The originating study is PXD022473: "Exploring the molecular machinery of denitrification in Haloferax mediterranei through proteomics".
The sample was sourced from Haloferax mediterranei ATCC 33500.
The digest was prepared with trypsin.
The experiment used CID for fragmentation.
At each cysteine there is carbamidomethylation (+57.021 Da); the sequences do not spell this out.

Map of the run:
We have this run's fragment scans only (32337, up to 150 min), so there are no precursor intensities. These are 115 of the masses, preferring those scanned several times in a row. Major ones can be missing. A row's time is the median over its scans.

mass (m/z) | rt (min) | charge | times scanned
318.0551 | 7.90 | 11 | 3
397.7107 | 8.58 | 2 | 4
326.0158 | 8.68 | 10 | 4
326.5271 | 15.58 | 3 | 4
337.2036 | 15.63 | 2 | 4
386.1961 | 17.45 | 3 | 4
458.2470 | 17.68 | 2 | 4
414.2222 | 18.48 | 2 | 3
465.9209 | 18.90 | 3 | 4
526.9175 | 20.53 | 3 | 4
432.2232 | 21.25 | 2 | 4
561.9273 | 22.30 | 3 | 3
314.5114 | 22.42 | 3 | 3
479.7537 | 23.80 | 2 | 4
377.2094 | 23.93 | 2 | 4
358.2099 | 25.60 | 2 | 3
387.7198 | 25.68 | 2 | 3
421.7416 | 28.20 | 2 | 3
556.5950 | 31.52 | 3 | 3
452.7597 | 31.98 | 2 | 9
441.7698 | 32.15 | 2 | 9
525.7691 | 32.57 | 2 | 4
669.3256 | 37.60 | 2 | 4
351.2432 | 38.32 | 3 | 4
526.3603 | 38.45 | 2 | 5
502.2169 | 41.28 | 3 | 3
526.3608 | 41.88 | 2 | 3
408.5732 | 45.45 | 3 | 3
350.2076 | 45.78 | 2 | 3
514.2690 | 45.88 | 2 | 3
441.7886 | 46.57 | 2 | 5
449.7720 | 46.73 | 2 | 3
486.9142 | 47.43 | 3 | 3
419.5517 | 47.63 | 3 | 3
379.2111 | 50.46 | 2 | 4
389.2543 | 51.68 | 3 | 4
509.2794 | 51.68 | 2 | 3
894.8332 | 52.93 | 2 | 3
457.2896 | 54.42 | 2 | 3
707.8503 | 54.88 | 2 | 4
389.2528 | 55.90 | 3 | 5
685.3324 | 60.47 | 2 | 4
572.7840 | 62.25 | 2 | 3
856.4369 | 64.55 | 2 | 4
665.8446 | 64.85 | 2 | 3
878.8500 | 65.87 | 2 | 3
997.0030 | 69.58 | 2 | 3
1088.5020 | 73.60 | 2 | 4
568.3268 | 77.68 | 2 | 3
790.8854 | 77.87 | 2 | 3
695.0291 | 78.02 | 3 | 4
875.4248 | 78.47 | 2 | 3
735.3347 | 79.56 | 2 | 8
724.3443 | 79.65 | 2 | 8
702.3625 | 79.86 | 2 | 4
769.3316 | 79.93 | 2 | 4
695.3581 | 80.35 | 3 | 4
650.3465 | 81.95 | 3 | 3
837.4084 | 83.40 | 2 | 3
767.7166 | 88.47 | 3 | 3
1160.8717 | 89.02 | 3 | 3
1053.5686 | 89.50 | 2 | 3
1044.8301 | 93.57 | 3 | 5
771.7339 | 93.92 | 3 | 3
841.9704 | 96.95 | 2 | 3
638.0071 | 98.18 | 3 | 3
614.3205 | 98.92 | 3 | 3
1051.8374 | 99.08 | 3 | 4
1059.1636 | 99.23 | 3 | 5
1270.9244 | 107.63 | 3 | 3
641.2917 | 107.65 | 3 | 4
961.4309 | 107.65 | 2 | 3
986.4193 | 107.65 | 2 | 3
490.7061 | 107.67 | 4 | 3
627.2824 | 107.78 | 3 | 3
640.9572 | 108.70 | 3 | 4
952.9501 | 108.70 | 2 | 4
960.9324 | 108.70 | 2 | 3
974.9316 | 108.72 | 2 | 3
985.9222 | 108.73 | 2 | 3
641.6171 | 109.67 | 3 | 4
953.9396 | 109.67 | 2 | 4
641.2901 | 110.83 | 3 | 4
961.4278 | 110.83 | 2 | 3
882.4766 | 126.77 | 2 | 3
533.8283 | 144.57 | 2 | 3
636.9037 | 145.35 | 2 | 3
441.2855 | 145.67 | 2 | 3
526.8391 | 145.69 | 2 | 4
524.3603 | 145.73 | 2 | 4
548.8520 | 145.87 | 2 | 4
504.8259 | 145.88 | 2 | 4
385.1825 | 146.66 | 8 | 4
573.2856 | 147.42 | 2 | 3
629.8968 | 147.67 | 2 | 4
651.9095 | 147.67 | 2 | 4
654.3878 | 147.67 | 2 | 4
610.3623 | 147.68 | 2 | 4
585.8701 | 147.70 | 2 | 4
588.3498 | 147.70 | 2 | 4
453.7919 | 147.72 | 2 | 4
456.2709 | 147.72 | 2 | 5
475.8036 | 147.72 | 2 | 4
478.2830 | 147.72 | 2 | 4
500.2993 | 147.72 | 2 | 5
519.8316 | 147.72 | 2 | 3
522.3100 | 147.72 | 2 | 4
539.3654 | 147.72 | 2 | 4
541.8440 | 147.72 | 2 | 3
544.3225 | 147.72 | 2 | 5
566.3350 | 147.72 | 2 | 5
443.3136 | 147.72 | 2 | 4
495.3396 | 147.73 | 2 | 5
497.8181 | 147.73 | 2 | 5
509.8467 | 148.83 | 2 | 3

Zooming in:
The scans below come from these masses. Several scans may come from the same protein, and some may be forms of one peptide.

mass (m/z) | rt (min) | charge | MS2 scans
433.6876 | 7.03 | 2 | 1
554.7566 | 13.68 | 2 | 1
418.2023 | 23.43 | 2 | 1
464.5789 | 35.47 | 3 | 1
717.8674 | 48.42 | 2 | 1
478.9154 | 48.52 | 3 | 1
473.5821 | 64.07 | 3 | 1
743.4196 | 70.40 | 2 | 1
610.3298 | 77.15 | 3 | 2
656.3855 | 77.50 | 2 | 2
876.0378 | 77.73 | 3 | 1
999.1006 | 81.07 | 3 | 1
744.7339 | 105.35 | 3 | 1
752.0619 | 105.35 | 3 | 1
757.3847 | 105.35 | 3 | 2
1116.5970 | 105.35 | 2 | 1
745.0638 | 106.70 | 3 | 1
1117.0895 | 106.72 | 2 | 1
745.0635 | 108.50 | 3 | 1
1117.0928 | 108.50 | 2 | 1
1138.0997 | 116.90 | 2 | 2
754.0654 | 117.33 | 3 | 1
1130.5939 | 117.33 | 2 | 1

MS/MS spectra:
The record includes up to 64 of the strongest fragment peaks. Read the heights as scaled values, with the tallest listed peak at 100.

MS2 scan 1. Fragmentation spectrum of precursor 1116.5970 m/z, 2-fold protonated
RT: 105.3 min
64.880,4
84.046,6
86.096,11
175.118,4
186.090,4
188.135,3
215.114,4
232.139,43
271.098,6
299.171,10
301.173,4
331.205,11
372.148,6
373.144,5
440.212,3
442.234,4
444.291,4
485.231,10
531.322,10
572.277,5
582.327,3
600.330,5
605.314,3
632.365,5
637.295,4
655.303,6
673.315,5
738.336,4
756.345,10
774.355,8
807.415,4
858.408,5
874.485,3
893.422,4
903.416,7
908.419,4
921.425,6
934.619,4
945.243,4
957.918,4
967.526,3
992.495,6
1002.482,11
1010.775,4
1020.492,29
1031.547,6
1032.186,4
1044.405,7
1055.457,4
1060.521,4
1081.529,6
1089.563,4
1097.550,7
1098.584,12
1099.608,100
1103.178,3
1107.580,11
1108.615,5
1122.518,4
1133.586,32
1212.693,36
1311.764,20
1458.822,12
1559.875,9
Call: IGQGESTTFVLPQELTSLVGR (confidence 0.99)
From: Phosphoesterase (hflC, I3R2N0)
Explained peaks:
175.118 → y1+ +R
232.139 → y2+ +G
331.205 → y3+ +V
444.291 → y4+ +L
531.322 → y5+ +S
632.365 → y6+ +T
874.485 → y8+ +EL
1099.608 → y10+ +PQ
1212.693 → y11+ +L
1311.764 → y12+ +V
1458.822 → y13+ +F
1559.875 → y14+ +T
967.526 → y18++
1031.547 → y19++ +Q
299.171 → b3+ +IGQ
485.231 → b5+ +GE
572.277 → b6+ +S
673.315 → b7+ +T
774.355 → b8+ +T
921.425 → b9+ +F
1020.492 → b10+ +V
1133.586 → b11+ +L
215.114 → y2-NH3+
655.303 → b7-H2O+
756.345 → b8-H2O+
903.416 → b9-H2O+
1002.482 → b10-H2O+
992.495 → a10+
1107.580 → precursor-H2O++
372.148 → internal GQGE
86.096 → L/I immonium

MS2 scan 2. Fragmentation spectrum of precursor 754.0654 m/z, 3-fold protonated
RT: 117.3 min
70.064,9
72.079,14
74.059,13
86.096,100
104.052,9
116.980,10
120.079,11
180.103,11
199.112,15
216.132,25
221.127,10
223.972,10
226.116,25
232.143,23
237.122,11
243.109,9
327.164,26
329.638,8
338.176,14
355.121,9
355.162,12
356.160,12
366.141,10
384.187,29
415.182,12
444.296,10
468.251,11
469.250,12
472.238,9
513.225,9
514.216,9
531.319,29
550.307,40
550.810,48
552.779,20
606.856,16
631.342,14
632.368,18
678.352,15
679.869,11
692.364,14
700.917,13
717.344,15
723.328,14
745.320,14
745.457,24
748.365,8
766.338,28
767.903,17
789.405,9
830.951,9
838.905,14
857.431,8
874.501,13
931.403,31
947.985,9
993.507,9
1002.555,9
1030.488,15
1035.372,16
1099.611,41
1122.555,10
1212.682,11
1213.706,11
Against scan 1, the neutral mass is about 27.99 Da heavier. Recurring here: scan 1's y2+, y4+, y5+, y6+, y8+, y10+ and y11+. Shifted by that mass: scan 1's b3+ to 327.164, b5+ to 513.225.
Call: (fo)-IGQGESTTFVLPQELTSLVGR (confidence 0.85); else anything else (confidence 0.15)
From: Phosphoesterase (hflC, I3R2N0)
Explained peaks:
232.143 → y2+ +GR
444.296 → y4+ +LV
531.319 → y5+ +S
632.368 → y6+ +T
745.457 → y7+ +L
874.501 → y8+ +E
1002.555 → y9+ +Q
1099.611 → y10+ +P
550.307 → y10++
1212.682 → y11+ +L
606.856 → y11++
830.951 → y15++
327.164 → b3+ +(fo)-IGQ
384.187 → b4+ +G
513.225 → b5+ +E
931.403 → b9-H2O+
1030.488 → b10-H2O+
226.116 → internal PQ
243.109 → internal GQG
355.162 → internal PQE
472.238 → internal QELT
70.064 → P immonium
72.079 → V immonium
74.059 → T immonium
86.096 → L/I immonium
120.079 → F immonium
550.810 → y10++ M+1

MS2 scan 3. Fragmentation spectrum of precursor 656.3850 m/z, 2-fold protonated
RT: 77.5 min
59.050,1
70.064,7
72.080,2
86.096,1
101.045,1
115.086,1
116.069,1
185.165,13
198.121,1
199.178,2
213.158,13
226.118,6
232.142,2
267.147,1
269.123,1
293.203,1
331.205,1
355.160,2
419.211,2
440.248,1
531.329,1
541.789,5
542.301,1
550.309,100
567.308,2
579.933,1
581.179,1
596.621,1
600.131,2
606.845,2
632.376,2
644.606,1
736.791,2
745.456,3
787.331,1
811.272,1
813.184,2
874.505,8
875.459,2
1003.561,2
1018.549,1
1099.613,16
Compared with scan 1, the neutral mass is about 920.42 Da lighter. The peaks in common include scan 1's y2+, y3+, y5+, y6+, y8+ and y10+. Shifted by that mass: scan 1's b11+ to 213.158 (b2+ here).
Call: VLPQELTSLVGR (confidence 0.99)
From: Phosphoesterase (hflC, I3R2N0)
Explained peaks:
232.142 → y2+ +GR
331.205 → y3+ +V
531.329 → y5+ +SL
632.376 → y6+ +T
745.456 → y7+ +L
874.505 → y8+ +E
1099.613 → y10+ +PQ
550.309 → y10++
606.845 → y11++ +L
213.158 → b2+ +VL
567.308 → b5+ +PQE
541.789 → y10-NH3++
185.165 → a2+
226.118 → internal PQ
355.160 → internal PQE
70.064 → P immonium
72.080 → V immonium
86.096 → L/I immonium

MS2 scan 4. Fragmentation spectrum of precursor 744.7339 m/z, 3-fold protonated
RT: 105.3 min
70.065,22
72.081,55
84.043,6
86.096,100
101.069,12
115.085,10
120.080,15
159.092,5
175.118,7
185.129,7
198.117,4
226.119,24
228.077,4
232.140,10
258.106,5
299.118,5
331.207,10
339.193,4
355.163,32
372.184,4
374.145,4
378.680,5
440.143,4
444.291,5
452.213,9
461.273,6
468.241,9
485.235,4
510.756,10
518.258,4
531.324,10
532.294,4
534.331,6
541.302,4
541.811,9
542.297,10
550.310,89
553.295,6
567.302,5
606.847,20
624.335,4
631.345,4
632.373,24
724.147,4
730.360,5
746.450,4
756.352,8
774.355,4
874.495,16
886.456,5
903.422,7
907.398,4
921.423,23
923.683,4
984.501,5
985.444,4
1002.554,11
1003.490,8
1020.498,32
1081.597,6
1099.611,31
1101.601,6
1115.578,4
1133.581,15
The same neutral mass as scan 1, in a different charge state and at about the same time. The peaks in common include that scan's y1+, y2+, y3+, y4+, y5+, y6+, y8+ and y10+.
Call: IGQGESTTFVLPQELTSLVGR (confidence 0.99)
From: Phosphoesterase (hflC, I3R2N0)
Explained peaks:
175.118 → y1+ +R
232.140 → y2+ +G
331.207 → y3+ +V
444.291 → y4+ +L
531.324 → y5+ +S
632.373 → y6+ +T
874.495 → y8+ +EL
1002.554 → y9+ +Q
1099.611 → y10+ +P
550.310 → y10++
606.847 → y11++ +L
485.235 → b5+
774.355 → b8+ +STT
921.423 → b9+ +F
1020.498 → b10+ +V
1133.581 → b11+ +L
1081.597 → y10-H2O+
541.302 → y10-H2O++
756.352 → b8-H2O+
903.422 → b9-H2O+
1115.578 → b11-H2O+
226.119 → internal PQ
258.106 → internal QE
355.163 → internal PQE
461.273 → internal TFVL
468.241 → internal LPQE
70.065 → P immonium
72.081 → V immonium
84.043 → E-H2O immonium
86.096 → L/I immonium
120.080 → F immonium

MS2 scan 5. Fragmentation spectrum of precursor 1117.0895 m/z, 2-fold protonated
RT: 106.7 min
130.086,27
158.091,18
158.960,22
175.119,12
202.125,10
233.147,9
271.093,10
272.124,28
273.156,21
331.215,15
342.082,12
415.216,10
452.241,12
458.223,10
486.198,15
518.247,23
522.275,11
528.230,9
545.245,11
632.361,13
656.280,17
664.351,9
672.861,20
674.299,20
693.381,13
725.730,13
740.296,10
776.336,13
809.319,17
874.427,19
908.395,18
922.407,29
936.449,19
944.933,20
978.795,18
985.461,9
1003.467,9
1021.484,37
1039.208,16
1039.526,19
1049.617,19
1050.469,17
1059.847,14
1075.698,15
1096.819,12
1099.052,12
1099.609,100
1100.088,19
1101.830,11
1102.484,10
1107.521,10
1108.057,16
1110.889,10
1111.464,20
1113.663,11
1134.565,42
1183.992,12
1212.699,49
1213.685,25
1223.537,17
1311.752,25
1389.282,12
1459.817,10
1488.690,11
Against scan 4, this peptide measures about 0.98 Da heavier. Shared peaks include that scan's y1+, y3+, y6+ and y10+. Shifted by that mass: scan 4's b9+ to 922.407, b10+ to 1021.484, b11+ to 1134.565.
Call: IGQ(deam)GESTTFVLPQELTSLVGR (confidence 0.75); else anything else (confidence 0.25)
From: Phosphoesterase (hflC, I3R2N0), if the peptide is right
Explained peaks:
175.119 → y1+ +R
331.215 → y3+ +VG
632.361 → y6+ +TSL
1099.609 → y10+
1212.699 → y11+ +L
1311.752 → y12+ +V
674.299 → b7+
922.407 → b9+ +TF
1021.484 → b10+ +V
1134.565 → b11+ +L
158.091 → y1-NH3+
656.280 → b7-H2O+
1003.467 → b10-H2O+

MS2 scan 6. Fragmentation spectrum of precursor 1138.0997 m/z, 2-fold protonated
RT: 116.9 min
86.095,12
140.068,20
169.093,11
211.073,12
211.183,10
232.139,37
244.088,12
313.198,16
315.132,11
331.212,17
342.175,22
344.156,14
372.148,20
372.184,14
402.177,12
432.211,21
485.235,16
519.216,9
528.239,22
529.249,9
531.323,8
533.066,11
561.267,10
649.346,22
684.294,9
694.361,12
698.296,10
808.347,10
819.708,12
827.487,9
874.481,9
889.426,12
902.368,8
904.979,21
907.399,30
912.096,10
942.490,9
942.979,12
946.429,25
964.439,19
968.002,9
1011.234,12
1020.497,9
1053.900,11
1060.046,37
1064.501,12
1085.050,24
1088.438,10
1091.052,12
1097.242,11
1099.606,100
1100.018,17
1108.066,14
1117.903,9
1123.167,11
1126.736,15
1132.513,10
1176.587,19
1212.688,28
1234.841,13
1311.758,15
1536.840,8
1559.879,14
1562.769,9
Relative to scan 4, the neutral mass is about 43.00 Da heavier. The peaks in common include that scan's y2+, y3+, y5+ and y10+. Moved by the same mass: that scan's b5+ to 528.239, b9+ to 964.439, b11+ to 1176.587.
Call: (carb)-IGQGESTTFVLPQELTSLVGR (confidence 0.85); else anything else (confidence 0.15)
From: Phosphoesterase (hflC, I3R2N0)
Explained peaks:
232.139 → y2+ +GR
331.212 → y3+ +V
531.323 → y5+ +SL
1099.606 → y10+
1212.688 → y11+ +L
1311.758 → y12+ +V
1559.879 → y14+ +TF
874.481 → y16++ +ST
1060.046 → y20++
342.175 → b3+ +(carb)-IGQ
528.239 → b5+ +GE
964.439 → b9+
1176.587 → b11+ +VL
313.198 → y3-H2O+
946.429 → b9-H2O+
372.148 → internal GQGE
86.095 → L/I immonium

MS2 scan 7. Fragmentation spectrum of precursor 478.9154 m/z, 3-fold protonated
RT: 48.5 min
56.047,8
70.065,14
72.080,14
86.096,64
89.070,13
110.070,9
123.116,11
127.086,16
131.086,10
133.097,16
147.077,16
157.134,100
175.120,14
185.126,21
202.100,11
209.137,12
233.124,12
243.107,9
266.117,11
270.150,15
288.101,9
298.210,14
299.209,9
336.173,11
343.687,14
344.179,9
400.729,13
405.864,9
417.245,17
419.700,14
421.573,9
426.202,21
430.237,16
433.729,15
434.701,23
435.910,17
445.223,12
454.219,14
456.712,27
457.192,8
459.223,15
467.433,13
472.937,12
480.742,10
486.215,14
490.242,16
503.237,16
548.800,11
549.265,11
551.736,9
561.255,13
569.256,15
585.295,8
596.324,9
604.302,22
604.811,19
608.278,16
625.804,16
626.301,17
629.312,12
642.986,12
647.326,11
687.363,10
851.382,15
Call: AIIDK(carb)GM(ox)ETLER (confidence 0.50); else (carb)-AIIDKGM(ox)ETLER (confidence 0.10); else anything else (confidence 0.40)
Positional isomers that this scan does not fully resolve.
From: Phosphoesterase (hflC, I3R2N0), if the peptide is right
Explained peaks (top candidate):
175.120 → y1+ +R
417.245 → y3+ +LE
647.326 → y5+ +ET
851.382 → y7+ +GM(ox)
426.202 → y7++
569.256 → y9++ +DK(carb)
625.804 → y10++ +I
185.126 → b2+ +AI
298.210 → b3+ +I
459.223 → b8++
629.312 → y5-H2O+
503.237 → y8-NH3++
157.134 → a2+
344.179 → internal ETL
86.096 → L/I immonium
626.301 → y10++ M+1

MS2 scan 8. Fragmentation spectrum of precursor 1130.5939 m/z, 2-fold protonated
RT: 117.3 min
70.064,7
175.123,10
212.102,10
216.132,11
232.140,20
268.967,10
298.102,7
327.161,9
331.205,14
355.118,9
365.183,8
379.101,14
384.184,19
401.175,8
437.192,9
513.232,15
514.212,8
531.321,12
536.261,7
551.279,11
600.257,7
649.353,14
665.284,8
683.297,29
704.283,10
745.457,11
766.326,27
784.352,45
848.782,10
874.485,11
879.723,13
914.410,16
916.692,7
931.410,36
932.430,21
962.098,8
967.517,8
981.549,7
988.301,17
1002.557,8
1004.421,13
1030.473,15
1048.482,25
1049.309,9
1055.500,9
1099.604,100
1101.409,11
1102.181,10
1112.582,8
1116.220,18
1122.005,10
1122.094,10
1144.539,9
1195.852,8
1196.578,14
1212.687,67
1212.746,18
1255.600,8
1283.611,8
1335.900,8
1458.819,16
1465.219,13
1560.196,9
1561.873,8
Same neutral mass as scan 2, at another charge and at about the same time. The peaks in common include that scan's b5+, y2+, y5+, y7+, y8+, y9+, y10+ and y11+.
Call: (fo)-IGQGESTTFVLPQELTSLVGR (confidence 0.85); else anything else (confidence 0.15)
From: Phosphoesterase (hflC, I3R2N0)
Explained peaks:
232.140 → y2+ +GR
331.205 → y3+ +V
531.321 → y5+ +SL
745.457 → y7+ +LT
874.485 → y8+ +E
1002.557 → y9+ +Q
1099.604 → y10+ +P
1212.687 → y11+ +L
1458.819 → y13+ +FV
967.517 → y18++
327.161 → b3+ +(fo)-IGQ
384.184 → b4+ +G
513.232 → b5+ +E
600.257 → b6+ +S
1048.482 → b10+
683.297 → b7-H2O+
784.352 → b8-H2O+
931.410 → b9-H2O+
1030.473 → b10-H2O+
1144.539 → b11-NH3+
1122.094 → precursor-NH3++
70.064 → P immonium

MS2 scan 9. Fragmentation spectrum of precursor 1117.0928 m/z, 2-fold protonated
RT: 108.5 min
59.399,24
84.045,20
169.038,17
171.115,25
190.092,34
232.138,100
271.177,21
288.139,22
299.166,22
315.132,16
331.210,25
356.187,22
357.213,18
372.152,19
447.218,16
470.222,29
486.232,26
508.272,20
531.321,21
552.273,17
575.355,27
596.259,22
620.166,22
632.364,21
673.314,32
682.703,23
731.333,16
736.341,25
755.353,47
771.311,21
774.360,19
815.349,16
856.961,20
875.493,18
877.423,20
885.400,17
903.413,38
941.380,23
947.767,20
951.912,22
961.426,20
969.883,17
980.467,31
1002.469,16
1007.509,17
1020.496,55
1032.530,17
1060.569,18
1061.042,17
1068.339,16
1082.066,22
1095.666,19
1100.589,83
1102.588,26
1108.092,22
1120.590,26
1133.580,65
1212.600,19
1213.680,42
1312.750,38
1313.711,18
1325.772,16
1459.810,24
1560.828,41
Compared with scan 4, this peptide measures about 0.99 Da heavier. Shared peaks include that scan's b8+, b10+, b11+, y2+, y3+, y5+ and y6+. Moved by the same mass: that scan's y10+ to 1100.589.
Call: IGQGESTTFVLPQ(deam)ELTSLVGR (confidence 0.85); else anything else (confidence 0.15)
From: Phosphoesterase (hflC, I3R2N0)
Explained peaks:
232.138 → y2+ +GR
331.210 → y3+ +V
531.321 → y5+ +SL
632.364 → y6+ +T
1100.589 → y10+
1213.680 → y11+ +L
1312.750 → y12+ +V
1459.810 → y13+ +F
171.115 → b2+ +IG
299.166 → b3+ +Q
356.187 → b4+ +G
673.314 → b7+ +EST
774.360 → b8+ +T
1020.496 → b10+ +FV
1133.580 → b11+ +L
903.413 → b9-H2O+
1002.469 → b10-H2O+
271.177 → a3+
1108.092 → precursor-H2O++
357.213 → internal SLVG
372.152 → internal GQGE
84.045 → E-H2O immonium

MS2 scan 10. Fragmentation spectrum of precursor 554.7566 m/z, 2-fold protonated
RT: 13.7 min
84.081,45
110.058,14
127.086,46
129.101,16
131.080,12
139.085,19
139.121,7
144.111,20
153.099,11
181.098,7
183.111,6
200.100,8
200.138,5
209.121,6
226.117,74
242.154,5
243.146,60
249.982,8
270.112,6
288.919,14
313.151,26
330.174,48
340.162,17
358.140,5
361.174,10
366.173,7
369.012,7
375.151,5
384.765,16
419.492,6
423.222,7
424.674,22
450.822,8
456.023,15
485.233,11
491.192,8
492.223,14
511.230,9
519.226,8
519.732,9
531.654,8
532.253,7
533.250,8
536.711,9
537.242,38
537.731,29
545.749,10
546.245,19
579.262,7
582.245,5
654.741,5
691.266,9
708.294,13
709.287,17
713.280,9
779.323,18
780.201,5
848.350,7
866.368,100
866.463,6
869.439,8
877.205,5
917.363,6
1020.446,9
Call: AK(carb)SAESMGER (confidence 0.65); else (carb)-AKSAESMGER (confidence 0.20)
Positional isomers that this scan does not fully resolve.
From: Phosphoesterase (hflC, I3R2N0)
Explained peaks (top candidate):
492.223 → y4+
579.262 → y5+ +S
708.294 → y6+ +E
779.323 → y7+ +A
866.368 → y8+ +S
243.146 → b2+ +AK(carb)
330.174 → b3+ +S
691.266 → y6-NH3+
848.350 → y8-H2O+
424.674 → y8-H2O++
1020.446 → y9-NH3+
226.117 → b2-NH3+
313.151 → b3-NH3+
917.363 → b9-NH3+
545.749 → precursor-H2O++
546.245 → precursor-NH3++
375.151 → internal SAES

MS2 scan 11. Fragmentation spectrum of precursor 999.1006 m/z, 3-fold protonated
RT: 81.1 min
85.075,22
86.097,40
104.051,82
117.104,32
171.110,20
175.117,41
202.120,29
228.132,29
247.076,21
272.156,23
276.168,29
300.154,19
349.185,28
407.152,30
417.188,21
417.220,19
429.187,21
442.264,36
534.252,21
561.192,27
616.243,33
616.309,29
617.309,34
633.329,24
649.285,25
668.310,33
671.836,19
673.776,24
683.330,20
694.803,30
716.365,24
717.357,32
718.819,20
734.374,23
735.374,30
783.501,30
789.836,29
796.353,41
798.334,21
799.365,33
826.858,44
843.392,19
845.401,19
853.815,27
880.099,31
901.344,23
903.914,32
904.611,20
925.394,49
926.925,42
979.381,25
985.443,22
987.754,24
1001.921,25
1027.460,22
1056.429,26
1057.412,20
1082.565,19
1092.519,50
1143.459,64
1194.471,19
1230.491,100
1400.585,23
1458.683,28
Call: (carb)-YGKQLTGSDVQDMEGLSSMEFDEETR (confidence 0.50); else YGK(carb)QLTGSDVQDMEGLSSMEFDEETR (confidence 0.20); else anything else (confidence 0.30)
Positional isomers that this scan does not fully resolve.
From: Phosphoesterase (hflC, I3R2N0), if the peptide is right
Explained peaks (top candidate):
175.117 → y1+ +R
276.168 → y2+ +T
534.252 → y4+ +EE
649.285 → y5+ +D
796.353 → y6+ +F
925.394 → y7+ +E
1056.429 → y8+ +M
1143.459 → y9+ +S
1230.491 → y10+ +S
1400.585 → y12+ +GL
1001.921 → y17++
633.329 → b5+
734.374 → b6+ +T
1092.519 → b10+
668.310 → b12++ +QD
826.858 → b15++ +MEG
926.925 → b17++ +LS
616.309 → b5-NH3+
716.365 → b6-H2O+
717.357 → b6-NH3+
789.836 → b14-NH3++
1027.460 → b19-NH3++
228.132 → internal VQ
247.076 → internal DM
300.154 → internal EGL
86.097 → L/I immonium
104.051 → M immonium

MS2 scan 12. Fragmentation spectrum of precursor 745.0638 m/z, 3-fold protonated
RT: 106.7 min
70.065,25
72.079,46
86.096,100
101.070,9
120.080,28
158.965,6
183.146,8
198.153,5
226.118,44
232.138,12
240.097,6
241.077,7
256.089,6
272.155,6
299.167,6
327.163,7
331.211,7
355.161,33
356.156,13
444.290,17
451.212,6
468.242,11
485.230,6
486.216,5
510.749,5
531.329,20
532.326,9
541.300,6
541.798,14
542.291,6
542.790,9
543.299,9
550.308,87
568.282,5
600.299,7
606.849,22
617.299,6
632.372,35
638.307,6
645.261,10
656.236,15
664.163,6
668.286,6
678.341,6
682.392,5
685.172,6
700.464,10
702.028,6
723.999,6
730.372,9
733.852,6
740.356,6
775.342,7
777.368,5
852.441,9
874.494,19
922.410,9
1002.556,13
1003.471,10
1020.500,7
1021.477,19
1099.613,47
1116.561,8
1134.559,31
The same neutral mass as scan 9, at another charge, but 2 min earlier. A modification may sit on another residue here, which would move the fragments between the two sites. Shared peaks include that scan's y2+, y3+, y5+ and y6+.
Call: IGQ(deam)GESTTFVLPQELTSLVGR (confidence 0.70); else anything else (confidence 0.30)
From: Phosphoesterase (hflC, I3R2N0), if the peptide is right
Explained peaks:
232.138 → y2+ +GR
331.211 → y3+ +V
444.290 → y4+ +L
531.329 → y5+ +S
632.372 → y6+ +T
874.494 → y8+ +EL
1002.556 → y9+ +Q
1099.613 → y10+ +P
550.308 → y10++
606.849 → y11++ +L
486.216 → b5+
775.342 → b8+ +STT
922.410 → b9+ +F
1021.477 → b10+ +V
1134.559 → b11+ +L
541.300 → y10-H2O++
541.798 → y10-NH3++
1003.471 → b10-H2O+
1116.561 → b11-H2O+
272.155 → a3+
226.118 → internal PQ
355.161 → internal PQE
468.242 → internal LPQE
70.065 → P immonium
72.079 → V immonium
86.096 → L/I immonium
101.070 → Q immonium
120.080 → F immonium

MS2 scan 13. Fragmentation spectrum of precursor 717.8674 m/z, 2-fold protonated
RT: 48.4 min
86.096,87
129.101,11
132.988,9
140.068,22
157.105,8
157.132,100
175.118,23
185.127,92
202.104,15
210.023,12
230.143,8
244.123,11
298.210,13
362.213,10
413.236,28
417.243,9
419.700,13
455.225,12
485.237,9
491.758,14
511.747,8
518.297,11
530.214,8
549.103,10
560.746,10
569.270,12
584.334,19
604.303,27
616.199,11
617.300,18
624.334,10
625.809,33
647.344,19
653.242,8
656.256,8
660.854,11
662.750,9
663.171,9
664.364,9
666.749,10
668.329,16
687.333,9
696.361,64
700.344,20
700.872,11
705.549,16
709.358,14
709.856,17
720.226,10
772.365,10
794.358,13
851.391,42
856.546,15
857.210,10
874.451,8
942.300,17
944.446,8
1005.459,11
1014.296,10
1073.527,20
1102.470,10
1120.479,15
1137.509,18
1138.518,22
Call: AIIDK(carb)GM(ox)ETLER (confidence 0.90)
From: Phosphoesterase (hflC, I3R2N0)
Explained peaks:
175.118 → y1+ +R
417.243 → y3+ +LE
518.297 → y4+ +T
647.344 → y5+ +E
794.358 → y6+ +M(ox)
851.391 → y7+ +G
511.747 → y8++ +K(carb)
1137.509 → y9+ +D
569.270 → y9++
625.809 → y10++ +I
185.127 → b2+ +AI
298.210 → b3+ +I
413.236 → b4+ +D
584.334 → b5+ +K(carb)
1005.459 → y8-NH3+
1120.479 → y9-NH3+
560.746 → y9-NH3++
617.300 → y10-NH3++
624.334 → b6-NH3+
157.132 → a2+
709.358 → precursor-NH3++
86.096 → L/I immonium
709.856 → precursor-NH3++ M+1
1138.518 → y9+ M+1

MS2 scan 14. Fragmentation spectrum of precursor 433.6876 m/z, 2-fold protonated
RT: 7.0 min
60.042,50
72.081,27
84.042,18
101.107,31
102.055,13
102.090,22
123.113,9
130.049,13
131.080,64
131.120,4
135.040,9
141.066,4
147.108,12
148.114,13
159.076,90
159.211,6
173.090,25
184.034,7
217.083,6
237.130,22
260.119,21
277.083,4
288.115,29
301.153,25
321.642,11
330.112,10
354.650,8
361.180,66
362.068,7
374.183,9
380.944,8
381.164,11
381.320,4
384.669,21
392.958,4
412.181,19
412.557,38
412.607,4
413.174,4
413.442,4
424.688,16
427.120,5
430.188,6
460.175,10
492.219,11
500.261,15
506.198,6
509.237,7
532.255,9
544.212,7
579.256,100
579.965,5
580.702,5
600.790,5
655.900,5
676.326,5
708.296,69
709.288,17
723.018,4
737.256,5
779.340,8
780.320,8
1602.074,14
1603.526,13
Call: SAESMGER (confidence 0.99)
From: Phosphoesterase (hflC, I3R2N0)
Explained peaks:
361.180 → y3+ +GER
492.219 → y4+ +M
579.256 → y5+ +S
708.296 → y6+ +E
354.650 → y6++
779.340 → y7+ +A
159.076 → b2+ +SA
288.115 → b3+ +E
506.198 → b5+ +SM
381.164 → y7-H2O++
141.066 → b2-H2O+
131.080 → a2+
260.119 → a3+
424.688 → precursor-H2O++
102.055 → E immonium

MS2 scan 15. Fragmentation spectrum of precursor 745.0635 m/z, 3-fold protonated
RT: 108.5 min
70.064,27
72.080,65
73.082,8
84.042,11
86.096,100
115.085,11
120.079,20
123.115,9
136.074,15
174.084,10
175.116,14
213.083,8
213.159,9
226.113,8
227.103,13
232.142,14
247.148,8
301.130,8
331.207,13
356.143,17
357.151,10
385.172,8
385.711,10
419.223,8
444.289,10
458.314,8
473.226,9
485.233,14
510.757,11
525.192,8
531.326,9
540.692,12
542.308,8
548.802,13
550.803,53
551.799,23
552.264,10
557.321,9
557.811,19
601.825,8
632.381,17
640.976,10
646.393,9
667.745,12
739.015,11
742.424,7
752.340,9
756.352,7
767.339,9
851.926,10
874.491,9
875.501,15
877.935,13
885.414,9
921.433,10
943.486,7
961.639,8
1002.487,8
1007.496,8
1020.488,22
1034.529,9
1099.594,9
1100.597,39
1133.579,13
Same neutral mass as scan 9, at another charge and at about the same time. Recurring here: that scan's b10+, b11+, y2+, y3+, y5+ and y10+.
Call: IGQGESTTFVLPQ(deam)ELTSLVGR (confidence 0.95)
From: Phosphoesterase (hflC, I3R2N0)
Explained peaks:
175.116 → y1+ +R
232.142 → y2+ +G
331.207 → y3+ +V
444.289 → y4+ +L
531.326 → y5+ +S
632.381 → y6+ +T
874.491 → y8+ +EL
1100.597 → y10+ +PQ(deam)
550.803 → y10++
485.233 → b5+
921.433 → b9+
1020.488 → b10+ +V
1133.579 → b11+ +L
756.352 → b8-H2O+
1002.487 → b10-H2O+
213.159 → internal VL
227.103 → internal PQ(deam)
356.143 → internal PQ(deam)E
70.064 → P immonium
72.080 → V immonium
86.096 → L/I immonium
120.079 → F immonium

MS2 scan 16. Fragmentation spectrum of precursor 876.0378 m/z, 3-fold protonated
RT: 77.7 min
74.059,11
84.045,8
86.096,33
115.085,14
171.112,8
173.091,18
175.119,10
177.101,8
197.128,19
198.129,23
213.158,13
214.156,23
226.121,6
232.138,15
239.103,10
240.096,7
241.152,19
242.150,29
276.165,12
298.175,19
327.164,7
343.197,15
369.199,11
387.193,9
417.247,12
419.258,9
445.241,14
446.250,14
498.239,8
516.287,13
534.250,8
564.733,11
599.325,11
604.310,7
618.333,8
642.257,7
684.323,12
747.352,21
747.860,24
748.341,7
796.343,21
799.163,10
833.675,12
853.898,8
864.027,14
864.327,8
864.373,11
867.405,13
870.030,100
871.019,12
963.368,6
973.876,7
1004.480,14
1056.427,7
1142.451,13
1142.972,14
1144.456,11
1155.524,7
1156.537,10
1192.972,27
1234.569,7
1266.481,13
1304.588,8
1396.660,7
Call: QLTGSDVQDMEGLSSMEFDEETR with a sodium ion in place of a proton (+21.982 Da); the site is not settled (confidence 0.40); else anything else (confidence 0.60)
From: Phosphoesterase (hflC, I3R2N0), if the peptide is right
Explained peaks:
175.119 → y1+ +R
276.165 → y2+ +T
534.250 → y4+ +EE
796.343 → y6+ +FD
1056.427 → y8+ +ME
963.368 → y16++
1142.451 → y20++
1192.972 → y21++ +T
242.150 → b2+ +QL
343.197 → b3+ +T
387.193 → y3-H2O+
684.323 → b7-NH3+
1266.481 → b12-NH3+
214.156 → a2+
870.030 → precursor-H2O+++
74.059 → T immonium
84.045 → E-H2O immonium
86.096 → L/I immonium

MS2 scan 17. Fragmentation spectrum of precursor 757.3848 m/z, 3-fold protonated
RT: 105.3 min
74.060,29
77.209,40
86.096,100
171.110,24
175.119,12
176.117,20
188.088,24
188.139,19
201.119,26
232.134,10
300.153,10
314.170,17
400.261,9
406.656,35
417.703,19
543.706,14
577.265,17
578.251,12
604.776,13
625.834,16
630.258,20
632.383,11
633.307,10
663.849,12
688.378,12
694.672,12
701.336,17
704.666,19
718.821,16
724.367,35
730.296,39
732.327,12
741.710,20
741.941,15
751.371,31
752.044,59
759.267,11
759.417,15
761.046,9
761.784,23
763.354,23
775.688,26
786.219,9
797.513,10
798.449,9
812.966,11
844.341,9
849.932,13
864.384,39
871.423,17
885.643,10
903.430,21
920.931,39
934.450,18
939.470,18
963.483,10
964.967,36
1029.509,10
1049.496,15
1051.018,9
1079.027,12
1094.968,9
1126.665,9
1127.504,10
Call: none found

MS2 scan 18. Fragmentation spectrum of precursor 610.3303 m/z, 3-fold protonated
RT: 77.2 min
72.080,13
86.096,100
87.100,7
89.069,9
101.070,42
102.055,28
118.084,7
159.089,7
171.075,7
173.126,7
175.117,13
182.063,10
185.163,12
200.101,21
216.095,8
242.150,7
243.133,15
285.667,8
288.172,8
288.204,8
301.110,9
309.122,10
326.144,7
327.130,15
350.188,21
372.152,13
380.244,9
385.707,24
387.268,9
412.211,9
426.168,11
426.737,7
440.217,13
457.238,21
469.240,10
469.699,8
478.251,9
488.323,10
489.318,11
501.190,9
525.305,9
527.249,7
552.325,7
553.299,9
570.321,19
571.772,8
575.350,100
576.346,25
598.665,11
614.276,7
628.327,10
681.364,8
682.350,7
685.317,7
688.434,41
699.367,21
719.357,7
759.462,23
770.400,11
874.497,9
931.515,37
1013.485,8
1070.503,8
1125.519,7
Call: QSQILEAQGDAISTVLR (confidence 0.99)
From: Phosphoesterase (hflC, I3R2N0)
Explained peaks:
175.117 → y1+ +R
288.204 → y2+ +L
387.268 → y3+ +V
488.323 → y4+ +T
575.350 → y5+ +S
288.172 → y5++
688.434 → y6+ +I
759.462 → y7+ +A
380.244 → y7++
874.497 → y8+ +D
931.515 → y9+ +G
216.095 → b2+ +QS
457.238 → b4+ +QI
570.321 → b5+ +L
699.367 → b6+ +E
770.400 → b7+ +A
1070.503 → b10+ +QGD
326.144 → b3-H2O+
327.130 → b3-NH3+
440.217 → b4-NH3+
553.299 → b5-NH3+
681.364 → b6-H2O+
682.350 → b6-NH3+
101.070 → a1+
200.101 → internal AQ
242.150 → internal QI
243.133 → internal LE
372.152 → internal AQGD
72.080 → V immonium
86.096 → L/I immonium
102.055 → E immonium
87.100 → L/I immonium M+1

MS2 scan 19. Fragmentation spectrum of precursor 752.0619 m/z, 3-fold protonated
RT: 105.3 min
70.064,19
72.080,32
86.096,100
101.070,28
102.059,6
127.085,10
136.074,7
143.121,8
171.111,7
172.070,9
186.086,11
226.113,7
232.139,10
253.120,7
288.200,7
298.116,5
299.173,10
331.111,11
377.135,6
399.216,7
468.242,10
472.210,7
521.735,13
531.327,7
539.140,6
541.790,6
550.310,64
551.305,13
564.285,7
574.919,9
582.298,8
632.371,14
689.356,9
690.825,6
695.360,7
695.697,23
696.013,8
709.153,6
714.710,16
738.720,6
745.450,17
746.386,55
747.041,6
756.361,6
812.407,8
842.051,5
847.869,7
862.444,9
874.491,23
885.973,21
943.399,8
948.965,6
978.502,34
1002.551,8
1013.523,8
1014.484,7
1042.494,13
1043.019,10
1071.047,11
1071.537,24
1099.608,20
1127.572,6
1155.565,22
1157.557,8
Against scan 4, this peptide measures about 21.98 Da heavier. The peaks in common include that scan's y2+, y5+, y6+, y8+, y9+, y10+ and y10++. Shifted by that mass: that scan's b9+ to 943.399, b10+ to 1042.494, b11+ to 1155.565.
Call: IGQGESTTFVLPQELTSLVGR, carrying a sodium ion in place of a proton (+21.982 Da) at an undetermined site (confidence 0.90)
From: Phosphoesterase (hflC, I3R2N0)
Explained peaks:
232.139 → y2+ +GR
531.327 → y5+ +SLV
632.371 → y6+ +T
745.450 → y7+ +L
874.491 → y8+ +E
1002.551 → y9+ +Q
1099.608 → y10+ +P
550.310 → y10++
978.502 → y18++
695.360 → y19+++ +Q
1071.047 → y20++ +G
171.111 → b2+ +IG
299.173 → b3+ +Q
943.399 → b9+
1042.494 → b10+ +V
1155.565 → b11+ +L
541.790 → y10-NH3++
143.121 → a2+
1014.484 → a10+
1127.572 → a11+
746.386 → precursor-NH3+++
186.086 → internal GQ
468.242 → internal LPQE
70.064 → P immonium
72.080 → V immonium
86.096 → L/I immonium
101.070 → Q immonium

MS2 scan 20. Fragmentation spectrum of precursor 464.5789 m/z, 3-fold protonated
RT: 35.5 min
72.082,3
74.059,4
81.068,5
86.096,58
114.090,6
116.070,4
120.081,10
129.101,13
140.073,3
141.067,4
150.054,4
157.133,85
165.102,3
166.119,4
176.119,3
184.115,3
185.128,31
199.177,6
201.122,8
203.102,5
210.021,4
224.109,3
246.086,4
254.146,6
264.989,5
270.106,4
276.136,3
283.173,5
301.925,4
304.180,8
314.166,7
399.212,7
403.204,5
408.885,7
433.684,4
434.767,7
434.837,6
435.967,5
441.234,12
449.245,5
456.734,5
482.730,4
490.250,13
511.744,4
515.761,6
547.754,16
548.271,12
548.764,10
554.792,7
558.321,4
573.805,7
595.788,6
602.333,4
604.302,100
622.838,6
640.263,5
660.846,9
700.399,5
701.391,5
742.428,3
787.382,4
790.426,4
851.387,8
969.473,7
Against scan 13, this peptide measures about 43.01 Da lighter. Shared peaks include that scan's b2+ and y7+. Moved by the same mass, divided by the ion's charge: that scan's y8++ to 490.250, y9++ to 547.754, y10++ to 604.302.
Call: AIIDKGM(ox)ETLER (confidence 0.90)
From: Phosphoesterase (hflC, I3R2N0)
Explained peaks:
851.387 → y7+
490.250 → y8++ +K
547.754 → y9++ +D
604.302 → y10++ +I
403.204 → y10+++
660.846 → y11++ +I
185.128 → b2+ +AI
515.761 → y9-CH4SO++
595.788 → y10-NH3++
157.133 → a2+
74.059 → T immonium
86.096 → L/I immonium

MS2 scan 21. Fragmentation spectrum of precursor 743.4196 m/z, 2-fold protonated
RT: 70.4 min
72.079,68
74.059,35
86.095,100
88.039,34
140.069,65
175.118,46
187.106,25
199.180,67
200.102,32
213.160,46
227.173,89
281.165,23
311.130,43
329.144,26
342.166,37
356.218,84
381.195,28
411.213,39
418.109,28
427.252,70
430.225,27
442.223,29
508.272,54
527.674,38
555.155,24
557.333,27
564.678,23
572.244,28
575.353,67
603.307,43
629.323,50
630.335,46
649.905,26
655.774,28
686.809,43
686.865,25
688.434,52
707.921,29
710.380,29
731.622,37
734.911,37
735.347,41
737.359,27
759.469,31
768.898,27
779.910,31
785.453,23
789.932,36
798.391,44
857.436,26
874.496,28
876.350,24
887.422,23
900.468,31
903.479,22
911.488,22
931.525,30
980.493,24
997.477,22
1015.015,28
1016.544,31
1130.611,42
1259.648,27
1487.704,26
Relative to scan 18, this peptide measures about 343.14 Da lighter. The peaks in common include that scan's y1+, y5+, y6+, y7+, y8+ and y9+. Moved by the same mass: scan 18's b5+ to 227.173 (b2+ here), b6+ to 356.218 (b3+ here), b7+ to 427.252 (b4+ here).
Call: ILEAQGDAISTVLR (confidence 0.99)
From: Phosphoesterase (hflC, I3R2N0)
Explained peaks:
175.118 → y1+ +R
575.353 → y5+
688.434 → y6+ +I
759.469 → y7+ +A
874.496 → y8+ +D
931.525 → y9+ +G
1130.611 → y11+ +AQ
1259.648 → y12+ +E
630.335 → y12++
686.865 → y13++ +L
227.173 → b2+ +IL
356.218 → b3+ +E
427.252 → b4+ +A
798.391 → b8+
911.488 → b9+ +I
557.333 → y5-H2O+
980.493 → b10-H2O+
199.180 → a2+
734.911 → precursor-NH3++
200.102 → internal AQ
213.160 → internal VL
329.144 → internal EAQ
72.079 → V immonium
74.059 → T immonium
86.095 → L/I immonium
88.039 → D immonium

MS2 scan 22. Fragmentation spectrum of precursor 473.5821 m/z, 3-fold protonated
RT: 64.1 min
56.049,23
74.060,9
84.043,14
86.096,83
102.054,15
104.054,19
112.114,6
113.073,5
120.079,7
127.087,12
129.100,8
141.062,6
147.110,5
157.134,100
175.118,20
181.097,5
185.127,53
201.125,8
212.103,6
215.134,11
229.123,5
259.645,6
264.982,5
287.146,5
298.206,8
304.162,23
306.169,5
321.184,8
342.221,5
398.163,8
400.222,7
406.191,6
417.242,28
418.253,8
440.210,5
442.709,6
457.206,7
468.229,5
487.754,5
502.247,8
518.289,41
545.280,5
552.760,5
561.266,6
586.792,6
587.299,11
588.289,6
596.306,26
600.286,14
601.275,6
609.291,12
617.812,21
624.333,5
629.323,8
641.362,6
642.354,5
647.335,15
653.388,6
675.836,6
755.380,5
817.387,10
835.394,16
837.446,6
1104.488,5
Against scan 13, this peptide measures about 16.00 Da lighter. Recurring here: scan 13's b2+, y1+, y3+, y4+ and y5+. Moved by the same mass, divided by the ion's charge: that scan's y7+ to 835.394, y9++ to 561.266, y10++ to 617.812.
Call: AIIDK(carb)GMETLER (confidence 0.80); else anything else (confidence 0.20)
From: Phosphoesterase (hflC, I3R2N0), if the peptide is right
Explained peaks:
175.118 → y1+ +R
304.162 → y2+ +E
417.242 → y3+ +L
518.289 → y4+ +T
259.645 → y4++
647.335 → y5+ +E
835.394 → y7+ +GM
561.266 → y9++ +DK(carb)
617.812 → y10++ +I
185.127 → b2+ +AI
641.362 → b6+
321.184 → b6++
400.222 → y3-NH3+
629.323 → y5-H2O+
817.387 → y7-H2O+
1104.488 → y9-NH3+
552.760 → y9-NH3++
609.291 → y10-NH3++
624.333 → b6-NH3+
755.380 → b7-NH3+
442.709 → b8-NH3++
157.134 → a2+
74.060 → T immonium
84.043 → E-H2O immonium
86.096 → L/I immonium
102.054 → E immonium
104.054 → M immonium

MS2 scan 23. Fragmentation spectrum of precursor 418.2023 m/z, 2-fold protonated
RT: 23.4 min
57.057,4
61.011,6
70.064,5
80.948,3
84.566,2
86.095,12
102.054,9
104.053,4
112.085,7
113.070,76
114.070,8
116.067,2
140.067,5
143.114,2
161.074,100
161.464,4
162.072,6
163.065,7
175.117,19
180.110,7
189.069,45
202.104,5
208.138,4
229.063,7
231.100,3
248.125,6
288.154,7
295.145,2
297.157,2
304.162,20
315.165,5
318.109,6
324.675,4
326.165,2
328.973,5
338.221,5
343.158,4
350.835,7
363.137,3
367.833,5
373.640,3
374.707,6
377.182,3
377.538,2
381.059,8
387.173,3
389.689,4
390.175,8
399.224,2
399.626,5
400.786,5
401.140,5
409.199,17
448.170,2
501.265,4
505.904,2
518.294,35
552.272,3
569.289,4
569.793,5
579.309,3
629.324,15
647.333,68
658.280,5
Compared with scan 13, this peptide measures about 599.33 Da lighter. The peaks in common include scan 13's y1+, y4+ and y5+.
Call: GMETLER (confidence 0.95)
From: Phosphoesterase (hflC, I3R2N0)
Explained peaks:
175.117 → y1+ +R
304.162 → y2+ +E
518.294 → y4+ +TL
647.333 → y5+ +E
389.689 → y6++ +M
189.069 → b2+ +GM
318.109 → b3+ +E
501.265 → y4-NH3+
629.324 → y5-H2O+
315.165 → y5-H2O++
161.074 → a2+
409.199 → precursor-H2O++
86.095 → L/I immonium
102.054 → E immonium
104.053 → M immonium
112.085 → R-NH3 immonium

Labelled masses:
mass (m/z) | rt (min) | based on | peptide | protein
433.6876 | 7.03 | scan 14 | SAESMGER | hflC
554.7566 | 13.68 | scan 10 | AK(carb)SAESMGER (site uncertain) | hflC
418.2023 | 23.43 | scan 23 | GMETLER | hflC
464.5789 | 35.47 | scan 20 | AIIDKGM(ox)ETLER | hflC
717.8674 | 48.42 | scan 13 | AIIDK(carb)GM(ox)ETLER | hflC
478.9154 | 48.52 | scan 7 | AIIDK(carb)GM(ox)ETLER (uncertain) | hflC, if the peptide is right
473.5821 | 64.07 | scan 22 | AIIDK(carb)GMETLER (uncertain) | hflC, if the peptide is right
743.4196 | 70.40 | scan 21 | ILEAQGDAISTVLR | hflC
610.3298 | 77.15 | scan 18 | QSQILEAQGDAISTVLR | hflC
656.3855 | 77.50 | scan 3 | VLPQELTSLVGR | hflC
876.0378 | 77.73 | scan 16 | QLTGSDVQDMEGLSSMEFDEETR with a sodium ion in place of a proton (+21.982 Da) (unlocalised) (only a guess) | hflC, if the peptide is right
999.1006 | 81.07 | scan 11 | (carb)-YGKQLTGSDVQDMEGLSSMEFDEETR (uncertain) | hflC, if the peptide is right
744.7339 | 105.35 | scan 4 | IGQGESTTFVLPQELTSLVGR | hflC
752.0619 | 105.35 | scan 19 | IGQGESTTFVLPQELTSLVGR and a sodium ion in place of a proton (+21.982 Da), position not fixed by the fragments | hflC
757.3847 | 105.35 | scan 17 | unknown | -
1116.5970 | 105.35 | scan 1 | IGQGESTTFVLPQELTSLVGR | hflC
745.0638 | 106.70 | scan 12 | IGQ(deam)GESTTFVLPQELTSLVGR (uncertain) | hflC, if the peptide is right
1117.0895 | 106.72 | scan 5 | IGQ(deam)GESTTFVLPQELTSLVGR (uncertain) | hflC, if the peptide is right
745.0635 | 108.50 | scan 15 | IGQGESTTFVLPQ(deam)ELTSLVGR | hflC
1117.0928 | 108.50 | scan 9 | IGQGESTTFVLPQ(deam)ELTSLVGR | hflC
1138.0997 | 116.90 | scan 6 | (carb)-IGQGESTTFVLPQELTSLVGR | hflC
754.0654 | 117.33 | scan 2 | (fo)-IGQGESTTFVLPQELTSLVGR | hflC
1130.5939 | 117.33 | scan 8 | (fo)-IGQGESTTFVLPQELTSLVGR | hflC

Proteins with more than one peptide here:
- Scans 1, 2, 3, 4, 6, 8, 9, 10, 13, 14, 15, 18, 19, 20, 21 and 23: 8 peptides of Phosphoesterase (hflC, I3R2N0). These scans cover residues 228-287 of its 426 residues. Scans 5, 7, 11, 12, 16 and 22 may belong here too.